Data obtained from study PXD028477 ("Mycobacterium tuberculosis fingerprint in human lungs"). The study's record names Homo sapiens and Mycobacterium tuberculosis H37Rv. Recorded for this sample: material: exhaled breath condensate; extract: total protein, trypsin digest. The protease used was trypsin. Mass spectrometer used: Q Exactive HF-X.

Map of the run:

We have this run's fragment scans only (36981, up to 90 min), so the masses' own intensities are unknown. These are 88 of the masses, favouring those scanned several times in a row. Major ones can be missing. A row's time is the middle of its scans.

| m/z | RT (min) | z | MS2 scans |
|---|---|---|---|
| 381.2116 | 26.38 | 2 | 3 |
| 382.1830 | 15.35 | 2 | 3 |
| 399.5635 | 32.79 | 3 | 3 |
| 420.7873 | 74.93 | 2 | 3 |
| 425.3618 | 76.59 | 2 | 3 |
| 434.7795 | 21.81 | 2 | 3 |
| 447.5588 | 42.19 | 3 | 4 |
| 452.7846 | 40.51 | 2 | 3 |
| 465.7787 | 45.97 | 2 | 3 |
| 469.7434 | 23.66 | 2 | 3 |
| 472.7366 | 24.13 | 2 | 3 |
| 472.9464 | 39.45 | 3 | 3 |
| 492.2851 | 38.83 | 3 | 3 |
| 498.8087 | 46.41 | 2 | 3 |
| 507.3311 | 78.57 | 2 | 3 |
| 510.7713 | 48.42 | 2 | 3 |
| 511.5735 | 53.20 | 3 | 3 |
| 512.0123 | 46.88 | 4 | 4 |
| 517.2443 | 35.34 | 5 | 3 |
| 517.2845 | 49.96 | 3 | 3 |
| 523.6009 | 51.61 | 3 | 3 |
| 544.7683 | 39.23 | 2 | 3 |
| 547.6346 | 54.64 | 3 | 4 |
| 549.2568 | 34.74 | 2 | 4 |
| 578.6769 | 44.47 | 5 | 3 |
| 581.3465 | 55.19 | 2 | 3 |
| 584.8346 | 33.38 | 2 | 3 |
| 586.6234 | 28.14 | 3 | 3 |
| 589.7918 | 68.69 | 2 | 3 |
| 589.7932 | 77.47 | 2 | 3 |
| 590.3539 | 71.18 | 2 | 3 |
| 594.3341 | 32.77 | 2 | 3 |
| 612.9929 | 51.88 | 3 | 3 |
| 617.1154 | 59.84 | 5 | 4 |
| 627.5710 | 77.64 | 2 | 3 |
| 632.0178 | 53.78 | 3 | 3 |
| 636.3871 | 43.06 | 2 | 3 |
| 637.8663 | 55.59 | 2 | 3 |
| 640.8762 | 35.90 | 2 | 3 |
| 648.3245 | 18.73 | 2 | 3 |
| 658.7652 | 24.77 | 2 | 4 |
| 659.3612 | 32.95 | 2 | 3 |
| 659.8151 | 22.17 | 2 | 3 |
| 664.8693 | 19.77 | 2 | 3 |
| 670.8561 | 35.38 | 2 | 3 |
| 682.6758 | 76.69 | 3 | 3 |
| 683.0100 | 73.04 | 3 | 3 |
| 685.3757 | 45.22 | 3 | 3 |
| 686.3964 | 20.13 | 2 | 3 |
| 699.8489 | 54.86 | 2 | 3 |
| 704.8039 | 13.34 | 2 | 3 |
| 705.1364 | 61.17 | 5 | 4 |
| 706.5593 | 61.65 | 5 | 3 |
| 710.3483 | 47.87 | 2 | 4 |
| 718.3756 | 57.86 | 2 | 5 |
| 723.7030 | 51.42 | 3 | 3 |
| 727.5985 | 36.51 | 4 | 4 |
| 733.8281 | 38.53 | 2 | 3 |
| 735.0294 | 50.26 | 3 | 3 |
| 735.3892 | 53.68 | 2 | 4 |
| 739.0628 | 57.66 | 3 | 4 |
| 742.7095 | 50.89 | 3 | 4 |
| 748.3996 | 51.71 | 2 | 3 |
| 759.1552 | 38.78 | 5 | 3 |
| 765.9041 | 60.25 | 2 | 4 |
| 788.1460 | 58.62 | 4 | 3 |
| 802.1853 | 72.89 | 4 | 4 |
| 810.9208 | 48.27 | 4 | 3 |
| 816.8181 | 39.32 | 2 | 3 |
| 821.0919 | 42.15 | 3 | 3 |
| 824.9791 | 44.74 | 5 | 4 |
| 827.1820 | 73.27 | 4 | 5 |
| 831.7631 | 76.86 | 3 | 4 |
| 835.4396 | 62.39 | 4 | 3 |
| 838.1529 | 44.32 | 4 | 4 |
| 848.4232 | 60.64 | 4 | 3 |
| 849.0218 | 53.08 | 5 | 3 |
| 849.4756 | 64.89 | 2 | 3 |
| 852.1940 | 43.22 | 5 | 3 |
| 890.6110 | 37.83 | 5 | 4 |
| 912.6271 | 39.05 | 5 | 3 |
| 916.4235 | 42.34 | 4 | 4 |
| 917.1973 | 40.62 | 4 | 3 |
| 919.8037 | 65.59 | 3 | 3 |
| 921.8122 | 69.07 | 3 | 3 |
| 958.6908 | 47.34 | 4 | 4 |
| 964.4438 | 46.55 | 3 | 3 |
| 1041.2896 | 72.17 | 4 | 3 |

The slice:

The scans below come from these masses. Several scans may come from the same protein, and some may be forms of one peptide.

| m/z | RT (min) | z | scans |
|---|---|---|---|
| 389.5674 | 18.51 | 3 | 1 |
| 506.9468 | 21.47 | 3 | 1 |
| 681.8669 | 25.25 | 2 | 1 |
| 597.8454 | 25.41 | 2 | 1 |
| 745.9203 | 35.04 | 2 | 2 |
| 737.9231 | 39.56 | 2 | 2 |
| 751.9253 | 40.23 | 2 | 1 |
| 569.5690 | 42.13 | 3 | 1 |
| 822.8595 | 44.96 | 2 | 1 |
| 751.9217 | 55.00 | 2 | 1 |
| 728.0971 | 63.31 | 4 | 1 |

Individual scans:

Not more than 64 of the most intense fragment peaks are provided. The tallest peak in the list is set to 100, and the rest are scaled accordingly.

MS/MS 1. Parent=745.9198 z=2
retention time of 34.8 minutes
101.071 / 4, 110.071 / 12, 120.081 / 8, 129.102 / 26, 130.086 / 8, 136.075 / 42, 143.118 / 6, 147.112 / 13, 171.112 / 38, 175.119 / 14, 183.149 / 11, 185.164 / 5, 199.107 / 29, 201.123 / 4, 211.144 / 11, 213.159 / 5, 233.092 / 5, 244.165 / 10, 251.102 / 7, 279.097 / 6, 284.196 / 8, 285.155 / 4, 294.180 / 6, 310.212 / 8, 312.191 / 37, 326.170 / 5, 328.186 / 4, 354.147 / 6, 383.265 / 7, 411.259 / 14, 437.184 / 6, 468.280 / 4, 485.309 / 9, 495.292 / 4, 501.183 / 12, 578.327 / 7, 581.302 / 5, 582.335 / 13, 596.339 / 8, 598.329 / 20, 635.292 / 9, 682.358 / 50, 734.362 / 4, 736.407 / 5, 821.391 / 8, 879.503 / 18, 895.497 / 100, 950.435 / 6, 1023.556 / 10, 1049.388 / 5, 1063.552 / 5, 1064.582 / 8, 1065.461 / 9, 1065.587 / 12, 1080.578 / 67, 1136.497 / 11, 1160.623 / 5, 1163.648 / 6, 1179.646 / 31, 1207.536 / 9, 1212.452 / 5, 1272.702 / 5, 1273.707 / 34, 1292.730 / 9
Fragment matches: y1 +R at 175.119 | y6 at 598.329 | y9 +PSI at 895.497 | y10 +Q at 1023.556 | y11 +G at 1080.578 | y12 +V at 1179.646 | y13 +I at 1292.730 | b2 +TP at 199.107 | b3 +I at 312.191 | b4 +V at 411.259 | b5 +G at 468.280 | b6 +Q at 596.339 | y6-NH3 at 581.302 | y11-NH3 at 1063.552 | b3-H2O at 294.180 | b6-H2O at 578.327 | a2 at 171.112 | a3 at 284.196 | a4 at 383.265 | internal PI-CO at 183.149 | internal IV-CO at 185.164 | internal SI at 201.123 | internal PI at 211.144 | internal IV at 213.159 | internal VGQ at 285.155 | internal PIV at 310.212 | internal PIVGQ at 495.292 | imm(Q) at 101.071
Suggested sequence: TPIVGQPSIP(ox)GGPVR [65%]

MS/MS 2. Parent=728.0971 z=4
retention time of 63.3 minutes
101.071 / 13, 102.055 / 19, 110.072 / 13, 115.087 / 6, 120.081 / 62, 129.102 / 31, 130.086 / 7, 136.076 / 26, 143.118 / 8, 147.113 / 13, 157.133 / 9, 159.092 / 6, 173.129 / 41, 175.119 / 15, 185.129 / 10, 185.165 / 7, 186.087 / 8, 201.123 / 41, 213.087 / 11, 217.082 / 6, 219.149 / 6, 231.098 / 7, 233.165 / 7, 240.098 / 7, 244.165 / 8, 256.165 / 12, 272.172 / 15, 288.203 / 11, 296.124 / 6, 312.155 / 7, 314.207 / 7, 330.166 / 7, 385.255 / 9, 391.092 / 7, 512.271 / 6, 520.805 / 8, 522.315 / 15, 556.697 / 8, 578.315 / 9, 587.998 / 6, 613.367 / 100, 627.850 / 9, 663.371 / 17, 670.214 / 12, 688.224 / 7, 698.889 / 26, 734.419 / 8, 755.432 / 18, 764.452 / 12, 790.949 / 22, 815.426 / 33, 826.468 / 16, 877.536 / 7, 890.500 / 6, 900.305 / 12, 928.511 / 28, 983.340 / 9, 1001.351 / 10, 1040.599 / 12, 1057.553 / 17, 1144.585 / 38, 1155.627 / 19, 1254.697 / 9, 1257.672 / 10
Fragment matches: y1 +R at 175.119 | y2 +P at 272.172 | y3 +L at 385.255 | y4 +H at 522.315 | y6 +NK at 764.452 | y7 +I at 877.536 | y8 +Y at 1040.599 | y8(2+) at 520.805 | y9 +D at 1155.627 | y9(2+) at 578.315 | y10 +V at 1254.697 | y10(2+) at 627.850 | y11(2+) +A at 663.371 | y12(2+) +A at 698.889 | y13(2+) +L at 755.432 | y14(2+) +A at 790.949 | y15(2+) +A at 826.468 | y16(2+) +Q at 890.500 | b6 at 688.224 | b8 +PD at 900.305 | b9 +T at 1001.351 | b6-H2O at 670.214 | b9-H2O at 983.340 | a1 at 102.055 | internal AAL at 256.165 | internal C(cam)DD at 391.092 | imm(Q) at 101.071 | imm(H) at 110.072 | imm(Y) at 136.076
Suggested sequence: EPAC(cam)DDPDTEQAALAAVDYINKHLPR [99%]

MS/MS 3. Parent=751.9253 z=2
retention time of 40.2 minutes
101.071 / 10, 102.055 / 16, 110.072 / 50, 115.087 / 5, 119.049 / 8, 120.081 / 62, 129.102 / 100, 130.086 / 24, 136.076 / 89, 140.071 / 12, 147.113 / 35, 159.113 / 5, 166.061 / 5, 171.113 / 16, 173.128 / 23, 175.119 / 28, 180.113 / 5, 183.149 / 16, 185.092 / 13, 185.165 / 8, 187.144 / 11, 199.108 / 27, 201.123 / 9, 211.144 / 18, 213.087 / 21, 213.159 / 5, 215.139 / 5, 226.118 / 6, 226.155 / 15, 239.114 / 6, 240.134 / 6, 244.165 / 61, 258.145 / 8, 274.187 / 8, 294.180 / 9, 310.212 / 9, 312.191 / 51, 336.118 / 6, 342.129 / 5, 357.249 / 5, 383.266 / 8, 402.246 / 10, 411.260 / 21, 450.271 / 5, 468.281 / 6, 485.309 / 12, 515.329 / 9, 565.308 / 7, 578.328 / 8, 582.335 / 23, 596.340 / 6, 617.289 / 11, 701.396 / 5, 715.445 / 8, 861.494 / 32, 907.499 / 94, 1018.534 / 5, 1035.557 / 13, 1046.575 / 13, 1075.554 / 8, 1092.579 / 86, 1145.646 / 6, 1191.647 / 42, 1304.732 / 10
Fragment matches: y1 +R at 175.119 | y2 +V at 274.187 | y6 at 582.335 | y9 +PS(fo)I at 907.499 | y10 +Q at 1035.557 | y11 +G at 1092.579 | y12 +V at 1191.647 | y13 +I at 1304.732 | y14(2+) +P at 701.396 | b2 +TP at 199.108 | b3 +I at 312.191 | b4 +V at 411.260 | b5 +G at 468.281 | b6 +Q at 596.340 | y6-NH3 at 565.308 | y10-NH3 at 1018.534 | y11-NH3 at 1075.554 | b3-H2O at 294.180 | b5-H2O at 450.271 | b6-H2O at 578.328 | a2 at 171.113 | a4 at 383.266 | internal PIV at 310.212 | imm(Q) at 101.071
Suggested sequence: TPIVGQPS(fo)IPGGPVR [85%]

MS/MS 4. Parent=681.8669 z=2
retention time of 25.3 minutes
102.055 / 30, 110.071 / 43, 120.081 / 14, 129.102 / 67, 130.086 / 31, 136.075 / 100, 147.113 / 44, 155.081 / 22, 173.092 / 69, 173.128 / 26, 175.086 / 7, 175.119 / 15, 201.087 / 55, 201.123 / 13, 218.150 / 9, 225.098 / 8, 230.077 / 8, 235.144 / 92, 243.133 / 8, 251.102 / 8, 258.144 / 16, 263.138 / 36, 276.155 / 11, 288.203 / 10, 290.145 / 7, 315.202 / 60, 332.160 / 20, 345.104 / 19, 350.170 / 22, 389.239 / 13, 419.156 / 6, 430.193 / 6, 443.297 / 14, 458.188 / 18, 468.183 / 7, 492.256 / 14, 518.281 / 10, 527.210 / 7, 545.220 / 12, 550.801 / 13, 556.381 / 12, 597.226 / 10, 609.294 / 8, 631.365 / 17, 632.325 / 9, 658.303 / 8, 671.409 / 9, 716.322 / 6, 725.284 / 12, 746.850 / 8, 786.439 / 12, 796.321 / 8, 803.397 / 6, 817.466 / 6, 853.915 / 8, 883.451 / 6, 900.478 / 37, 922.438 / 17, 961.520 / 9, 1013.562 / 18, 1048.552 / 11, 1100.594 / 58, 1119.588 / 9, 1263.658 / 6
Fragment matches: y1 +K at 147.113 | y2 +A at 218.150 | y3 +P at 315.202 | y4 +K at 443.297 | y5 +L at 556.381 | y6 +D at 671.409 | y7 +D at 786.439 | y8 +N at 900.478 | y9 +L at 1013.562 | y10 +S at 1100.594 | y10(2+) at 550.801 | y11 +Y at 1263.658 | b2 +VY at 263.138 | b3 +S at 350.170 | y1-H2O at 129.102 | y1-NH3 at 130.086 | y2-NH3 at 201.123 | y8-NH3 at 883.451 | b3-H2O at 332.160 | a2 at 235.144 | internal ND at 230.077 | internal YS at 251.102 | internal NDD at 345.104 | internal SLND at 430.193 | internal LNDD at 458.188 | imm(Y) at 136.075
Suggested sequence: VYSLNDDLKPAK [99%]
From: Complement C5 (C5, P01031)
Likely co-fragmented peptide: AEAGDSHEQASGSSVLELEK (3+, m/z 681.99): b2 at 201.087 | y2 at 276.155 | y3 at 389.239 | y4 at 518.281 | y5 at 631.365 | y7 at 817.466 | y9 at 961.520 | y10 at 1048.552 | y11 at 1119.588

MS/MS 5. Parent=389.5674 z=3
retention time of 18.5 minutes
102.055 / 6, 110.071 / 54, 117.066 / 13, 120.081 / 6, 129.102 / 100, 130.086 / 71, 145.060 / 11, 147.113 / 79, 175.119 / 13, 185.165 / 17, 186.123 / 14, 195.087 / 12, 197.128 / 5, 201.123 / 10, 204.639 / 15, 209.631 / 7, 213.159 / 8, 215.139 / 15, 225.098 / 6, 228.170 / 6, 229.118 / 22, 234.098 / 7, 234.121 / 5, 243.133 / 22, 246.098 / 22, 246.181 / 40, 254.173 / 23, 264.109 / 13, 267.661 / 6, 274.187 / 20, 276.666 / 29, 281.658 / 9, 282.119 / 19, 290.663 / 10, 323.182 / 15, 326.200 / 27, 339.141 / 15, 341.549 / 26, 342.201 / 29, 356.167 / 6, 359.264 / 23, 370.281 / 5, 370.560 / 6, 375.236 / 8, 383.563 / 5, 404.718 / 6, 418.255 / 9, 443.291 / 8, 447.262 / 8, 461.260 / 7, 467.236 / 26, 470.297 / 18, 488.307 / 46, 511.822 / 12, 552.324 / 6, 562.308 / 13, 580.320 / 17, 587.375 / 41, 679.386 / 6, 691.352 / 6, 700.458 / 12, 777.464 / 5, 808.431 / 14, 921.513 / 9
Fragment matches: y1 +K at 147.113 | y2 +V at 246.181 | y3 +L at 359.264 | y4 +E at 488.307 | y5 +V at 587.375 | y6 +I at 700.458 | y8(2+) +GK at 443.291 | y9(2+) +H at 511.822 | y9(3+) at 341.549 | y10(3+) +S at 370.560 | b2 +GS at 145.060 | b3 +H at 282.119 | b4 +G at 339.141 | b5 +K at 467.236 | b5(2+) at 234.121 | b6 +I at 580.320 | b6(2+) at 290.663 | b7 +V at 679.386 | b8 +E at 808.431 | b8(2+) at 404.718 | b9 +L at 921.513 | b9(2+) at 461.260 | y1-H2O at 129.102 | y1-NH3 at 130.086 | y2-H2O at 228.170 | y4-H2O at 470.297 | b3-H2O at 264.109 | b6-H2O at 562.308 | b6-H2O(2+) at 281.658 | a2 at 117.066 | a6 at 552.324 | parent-H2O(3+) at 383.563 | internal IV-CO at 185.165 | internal GK at 186.123 | internal HG at 195.087 | internal VE-CO at 201.123 | internal IV at 213.159 | internal EL-CO at 215.139 | internal SH at 225.098 | internal VE at 229.118 | internal EL at 243.133 | internal HGK at 323.182 | internal IVE at 342.201 | imm(E) at 102.055 | imm(H) at 110.071
Suggested sequence: GSHGKIVELVK [99%]

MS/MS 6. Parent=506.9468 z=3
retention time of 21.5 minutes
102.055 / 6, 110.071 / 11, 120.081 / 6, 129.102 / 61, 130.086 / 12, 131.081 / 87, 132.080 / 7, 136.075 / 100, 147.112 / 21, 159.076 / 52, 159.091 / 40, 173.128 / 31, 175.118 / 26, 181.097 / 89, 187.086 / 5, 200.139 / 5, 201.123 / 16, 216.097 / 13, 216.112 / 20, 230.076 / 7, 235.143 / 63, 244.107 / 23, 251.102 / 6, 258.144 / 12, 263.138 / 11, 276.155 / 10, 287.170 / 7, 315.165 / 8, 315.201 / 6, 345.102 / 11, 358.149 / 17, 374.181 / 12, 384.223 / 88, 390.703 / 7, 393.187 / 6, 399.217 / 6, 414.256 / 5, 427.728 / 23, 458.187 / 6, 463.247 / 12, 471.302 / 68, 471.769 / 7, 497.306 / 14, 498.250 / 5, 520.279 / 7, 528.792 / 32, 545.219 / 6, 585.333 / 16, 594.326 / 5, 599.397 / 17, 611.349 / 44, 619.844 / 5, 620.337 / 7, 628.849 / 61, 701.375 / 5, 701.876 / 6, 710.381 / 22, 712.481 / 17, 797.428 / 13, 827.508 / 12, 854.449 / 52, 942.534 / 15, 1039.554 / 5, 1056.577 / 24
Compared with scan 4, this peptide measures about 156.10 Da heavier. The peaks in common include scan 4's b2. Shifted by that mass: scan 4's y3 to 471.302 (y4 here), y4 to 599.397 (y5 here), y5 to 712.481 (y6 here), y6 to 827.508 (y7 here), y7 to 942.534 (y8 here).
Fragment matches: y1 +R at 175.118 | y4 +PAK at 471.302 | y5 +K at 599.397 | y6 +L at 712.481 | y7 +D at 827.508 | y7(2+) at 414.256 | y8 +D at 942.534 | y8(2+) at 471.769 | y9 +N at 1056.577 | y9(2+) at 528.792 | y10(2+) +L at 585.333 | y11(2+) +S at 628.849 | y12(2+) +Y at 710.381 | b2 +VY at 263.138 | y9-NH3 at 1039.554 | y9-NH3(2+) at 520.279 | y11-H2O(2+) at 619.844 | y11-NH3(2+) at 620.337 | y12-H2O(2+) at 701.375 | a2 at 235.143 | internal SLN at 315.165 | internal NDD at 345.102 | internal LNDD at 458.187 | imm(Y) at 136.075 | y12-H2O(2+) 13C at 701.876
Suggested sequence: VYSLNDDLKPAKR [99%]
From: Complement C5 (C5, P01031)

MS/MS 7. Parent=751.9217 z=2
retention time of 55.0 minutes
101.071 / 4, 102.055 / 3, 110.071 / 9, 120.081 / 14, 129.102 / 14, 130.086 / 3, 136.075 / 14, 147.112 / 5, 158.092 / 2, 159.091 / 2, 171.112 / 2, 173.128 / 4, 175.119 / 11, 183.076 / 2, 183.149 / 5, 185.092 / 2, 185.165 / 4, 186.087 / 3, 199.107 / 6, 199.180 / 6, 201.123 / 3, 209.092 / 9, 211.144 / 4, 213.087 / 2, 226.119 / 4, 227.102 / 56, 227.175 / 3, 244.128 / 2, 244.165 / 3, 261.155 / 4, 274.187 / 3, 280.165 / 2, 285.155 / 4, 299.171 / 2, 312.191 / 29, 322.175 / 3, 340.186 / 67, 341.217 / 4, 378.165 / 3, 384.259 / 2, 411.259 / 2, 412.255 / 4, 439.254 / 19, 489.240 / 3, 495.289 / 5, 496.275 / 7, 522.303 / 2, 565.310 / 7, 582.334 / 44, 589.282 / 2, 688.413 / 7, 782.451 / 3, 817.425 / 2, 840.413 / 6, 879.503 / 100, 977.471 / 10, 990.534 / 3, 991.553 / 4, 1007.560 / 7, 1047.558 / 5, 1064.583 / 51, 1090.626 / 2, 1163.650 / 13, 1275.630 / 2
The same precursor as scan 3, but 15 min later. A modification may sit on another residue here, which would move the fragments between the two sites. The peaks in common include scan 3's y1, y2 and y6.
Fragment matches: y1 +R at 175.119 | y2 +V at 274.187 | y6 at 582.334 | y8 +SI at 782.451 | y9 +P at 879.503 | y10 +Q at 1007.560 | y11 +G at 1064.583 | y12 +V at 1163.650 | b2 +(fo)-TP at 227.102 | b3 +I at 340.186 | b4 +V at 439.254 | b5 +G at 496.275 | y1-NH3 at 158.092 | y6-NH3 at 565.310 | y10-NH3 at 990.534 | y11-NH3 at 1047.558 | b2-H2O at 209.092 | b3-H2O at 322.175 | a1 at 102.055 | a2 at 199.107 | a3 at 312.191 | a4 at 411.259 | internal SI-CO at 173.128 | internal PI-CO at 183.149 | internal PS at 185.092 | internal GQ at 186.087 | internal SI at 201.123 | internal PI at 211.144 | internal QP at 226.119 | internal VGQ at 285.155 | internal PIVGQ at 495.289 | imm(Q) at 101.071
Suggested sequence: (fo)-TPIVGQPSIPGGPVR [85%]

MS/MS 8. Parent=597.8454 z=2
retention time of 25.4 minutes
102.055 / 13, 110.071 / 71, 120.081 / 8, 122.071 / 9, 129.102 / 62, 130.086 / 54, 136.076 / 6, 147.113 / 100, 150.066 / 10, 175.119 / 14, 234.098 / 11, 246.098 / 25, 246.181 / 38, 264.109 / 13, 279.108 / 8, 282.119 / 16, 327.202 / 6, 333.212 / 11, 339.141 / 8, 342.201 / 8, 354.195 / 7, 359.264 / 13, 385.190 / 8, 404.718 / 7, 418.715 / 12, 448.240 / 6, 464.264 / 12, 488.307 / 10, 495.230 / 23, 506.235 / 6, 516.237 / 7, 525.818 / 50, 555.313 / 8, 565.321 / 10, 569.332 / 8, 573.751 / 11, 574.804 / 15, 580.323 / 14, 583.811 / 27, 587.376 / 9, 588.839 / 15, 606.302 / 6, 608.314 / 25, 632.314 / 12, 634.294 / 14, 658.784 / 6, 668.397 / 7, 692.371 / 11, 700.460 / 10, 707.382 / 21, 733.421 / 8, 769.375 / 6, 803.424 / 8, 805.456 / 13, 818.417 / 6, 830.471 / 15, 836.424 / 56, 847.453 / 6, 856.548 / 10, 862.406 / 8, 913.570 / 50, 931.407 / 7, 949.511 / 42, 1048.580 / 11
Against scan 5, the neutral mass is about 28.00 Da heavier. The peaks in common include that scan's b3, b4, y1, y2, y3, y4, y5 and y6. Shifted by that mass, divided by the ion's charge: that scan's b5 to 495.230, b6 to 608.314, b7 to 707.382, b8 to 836.424, b8(2+) to 418.715.
Fragment matches: y1 +K at 147.113 | y2 +V at 246.181 | y3 +L at 359.264 | y4 +E at 488.307 | y5 +V at 587.376 | y6 +I at 700.460 | y7 +K(fo) at 856.548 | y8 +G at 913.570 | y9(2+) +H at 525.818 | y10(2+) +S at 569.332 | b3 +GSH at 282.119 | b4 +G at 339.141 | b5 +K(fo) at 495.230 | b6 +I at 608.314 | b7 +V at 707.382 | b7(2+) at 354.195 | b8 +E at 836.424 | b8(2+) at 418.715 | b9 +L at 949.511 | b10 +V at 1048.580 | y1-H2O at 129.102 | y1-NH3 at 130.086 | b3-H2O at 264.109 | b8-H2O at 818.417 | a6 at 580.323 | parent-H2O(2+) at 588.839 | internal GK(fo)I at 327.202 | internal IVE at 342.201 | internal HGK(fo)I at 464.264 | imm(E) at 102.055 | imm(H) at 110.071
Suggested sequence: GSHGK(fo)IVELVK [90%]

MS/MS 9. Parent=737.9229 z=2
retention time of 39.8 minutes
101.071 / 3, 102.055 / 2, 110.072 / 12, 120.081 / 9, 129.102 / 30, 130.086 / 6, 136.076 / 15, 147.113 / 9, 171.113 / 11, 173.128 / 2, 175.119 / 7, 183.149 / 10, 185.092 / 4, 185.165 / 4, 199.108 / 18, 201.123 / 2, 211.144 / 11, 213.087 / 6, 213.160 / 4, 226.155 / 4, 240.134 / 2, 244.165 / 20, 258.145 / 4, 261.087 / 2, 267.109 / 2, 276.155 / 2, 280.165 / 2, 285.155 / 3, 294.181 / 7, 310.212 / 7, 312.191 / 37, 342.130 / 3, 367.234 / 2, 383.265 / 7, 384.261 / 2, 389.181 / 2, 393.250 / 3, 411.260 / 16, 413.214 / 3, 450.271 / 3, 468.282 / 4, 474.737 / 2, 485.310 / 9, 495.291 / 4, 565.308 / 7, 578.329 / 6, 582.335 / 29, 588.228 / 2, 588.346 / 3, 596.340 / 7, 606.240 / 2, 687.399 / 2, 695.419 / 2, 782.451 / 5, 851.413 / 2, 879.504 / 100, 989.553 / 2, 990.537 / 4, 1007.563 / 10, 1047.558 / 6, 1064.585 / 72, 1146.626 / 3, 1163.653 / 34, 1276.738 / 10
Compared with scan 7, this peptide measures about 28.00 Da lighter. Recurring here: that scan's y1, y6, y8, y9, y10, y11 and y12. Moved by the same mass: that scan's b2 to 199.108, b3 to 312.191, b4 to 411.260, b5 to 468.282.
Fragment matches: y1 +R at 175.119 | y6 at 582.335 | y7 +I at 695.419 | y8 +S at 782.451 | y9 +P at 879.504 | y10 +Q at 1007.563 | y11 +G at 1064.585 | y12 +V at 1163.653 | y13 +I at 1276.738 | y14(2+) +P at 687.399 | b2 +TP at 199.108 | b3 +I at 312.191 | b4 +V at 411.260 | b5 +G at 468.282 | b6 +Q at 596.340 | y6-NH3 at 565.308 | y10-H2O at 989.553 | y10-NH3 at 990.537 | y11-NH3 at 1047.558 | y12-NH3 at 1146.626 | b3-H2O at 294.181 | b4-H2O at 393.250 | b5-H2O at 450.271 | b6-H2O at 578.329 | a2 at 171.113 | a4 at 383.265 | internal SI-CO at 173.128 | internal PI-CO at 183.149 | internal PS at 185.092 | internal IV-CO at 185.165 | internal SI at 201.123 | internal PI at 211.144 | internal IV at 213.160 | internal VGQ at 285.155 | internal PIV at 310.212 | internal PIVG at 367.234 | internal PIVGQ at 495.291 | imm(Q) at 101.071
Suggested sequence: TPIVGQPSIPGGPVR [99%]

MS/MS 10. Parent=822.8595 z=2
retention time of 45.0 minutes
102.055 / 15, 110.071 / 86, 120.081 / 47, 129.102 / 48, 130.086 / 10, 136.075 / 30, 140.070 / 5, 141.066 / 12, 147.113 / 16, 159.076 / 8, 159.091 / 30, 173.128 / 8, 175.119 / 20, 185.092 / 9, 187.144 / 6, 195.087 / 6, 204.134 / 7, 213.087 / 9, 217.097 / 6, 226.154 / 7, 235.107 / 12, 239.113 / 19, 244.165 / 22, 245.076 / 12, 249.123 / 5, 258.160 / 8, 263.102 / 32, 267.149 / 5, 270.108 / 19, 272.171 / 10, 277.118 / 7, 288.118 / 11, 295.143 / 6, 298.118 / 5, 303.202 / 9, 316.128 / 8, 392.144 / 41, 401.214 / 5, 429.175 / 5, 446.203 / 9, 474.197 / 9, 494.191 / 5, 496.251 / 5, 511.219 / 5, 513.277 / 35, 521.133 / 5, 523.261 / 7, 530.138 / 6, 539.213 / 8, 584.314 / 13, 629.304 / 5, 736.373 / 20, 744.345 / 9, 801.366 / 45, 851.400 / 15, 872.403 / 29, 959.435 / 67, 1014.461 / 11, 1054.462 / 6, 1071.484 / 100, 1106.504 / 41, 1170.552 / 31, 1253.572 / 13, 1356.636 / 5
Fragment matches: y1 +R at 175.119 | y2 +P at 272.171 | y5 +PGS at 513.277 | y6 +A at 584.314 | y7 +C(cam) at 744.345 | y8 +G at 801.366 | y9 +A at 872.403 | y10 +S at 959.435 | y11 +F at 1106.504 | y12 +F at 1253.572 | b2 +FD at 263.102 | b3 +E at 392.144 | b4 +F at 539.213 | y5-NH3 at 496.251 | a2 at 235.107 | a4 at 511.219 | imm(E) at 102.055 | imm(F) at 120.081
Suggested sequence: FDEFFSAGC(cam)APGSPR [99%]
Likely co-fragmented peptide: GTEWVGYDNVNSFR (2+, m/z 822.38): b2 at 159.076 | b3 at 288.118 | b4 at 474.197 | y4 at 523.261 | y6 at 736.373 | y7 at 851.400 | y8 at 1014.461 | y9 at 1071.484 | y10 at 1170.552 | y11 at 1356.636

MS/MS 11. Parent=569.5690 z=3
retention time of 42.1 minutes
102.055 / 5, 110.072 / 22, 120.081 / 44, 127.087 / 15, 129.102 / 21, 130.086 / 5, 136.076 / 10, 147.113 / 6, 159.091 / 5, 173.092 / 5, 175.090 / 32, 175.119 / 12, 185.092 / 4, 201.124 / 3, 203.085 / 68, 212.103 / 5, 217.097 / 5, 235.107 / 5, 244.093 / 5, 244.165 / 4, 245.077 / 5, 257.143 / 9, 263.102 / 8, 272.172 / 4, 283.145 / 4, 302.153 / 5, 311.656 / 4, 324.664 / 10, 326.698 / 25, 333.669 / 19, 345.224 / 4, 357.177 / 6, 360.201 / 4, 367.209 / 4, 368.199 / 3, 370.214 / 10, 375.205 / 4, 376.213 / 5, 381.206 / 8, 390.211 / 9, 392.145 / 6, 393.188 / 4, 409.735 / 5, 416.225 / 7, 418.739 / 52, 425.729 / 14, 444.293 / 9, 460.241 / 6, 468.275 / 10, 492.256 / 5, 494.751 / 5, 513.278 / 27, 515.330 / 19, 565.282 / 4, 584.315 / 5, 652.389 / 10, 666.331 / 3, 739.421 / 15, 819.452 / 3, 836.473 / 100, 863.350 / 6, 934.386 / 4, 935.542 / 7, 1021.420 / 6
Relative to scan 10, this peptide measures about 61.98 Da heavier. Shared peaks include that scan's b2, b3, y1, y2, y5 and y6. Shifted by that mass: that scan's y8 to 863.350, y9 to 934.386, y10 to 1021.420.
Fragment matches: y1 +R at 175.119 | y2 +P at 272.172 | y4 +GS at 416.225 | y5 +P at 513.278 | y5(2+) at 257.143 | y6 +A at 584.315 | y8 +GC(cys) at 863.350 | y9 +A at 934.386 | y10 +S at 1021.420 | b2 +FD at 263.102 | b3 +E at 392.145 | a2 at 235.107 | imm(E) at 102.055 | imm(F) at 120.081
Suggested sequence: FDEFFSAGC(cys)APGSPR [90%]

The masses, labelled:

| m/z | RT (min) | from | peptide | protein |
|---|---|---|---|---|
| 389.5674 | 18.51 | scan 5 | GSHGKIVELVK | - |
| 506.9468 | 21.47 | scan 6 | VYSLNDDLKPAKR | C5 |
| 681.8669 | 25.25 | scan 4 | VYSLNDDLKPAK | C5 |
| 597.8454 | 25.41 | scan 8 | GSHGK(fo)IVELVK | - |
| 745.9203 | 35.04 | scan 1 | TPIVGQPSIP(ox)GGPVR (uncertain) | - |
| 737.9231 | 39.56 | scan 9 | TPIVGQPSIPGGPVR | - |
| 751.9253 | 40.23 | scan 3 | TPIVGQPS(fo)IPGGPVR | - |
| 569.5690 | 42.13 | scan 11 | FDEFFSAGC(cys)APGSPR | - |
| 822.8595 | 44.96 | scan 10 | FDEFFSAGC(cam)APGSPR | - |
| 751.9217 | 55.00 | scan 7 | (fo)-TPIVGQPSIPGGPVR | - |
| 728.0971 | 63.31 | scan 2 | EPAC(cam)DDPDTEQAALAAVDYINKHLPR | - |

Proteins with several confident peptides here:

- Scans 4 and 6: 2 peptides of Complement C5 (C5, P01031). These scans cover residues 145-157 of its 1676 residues.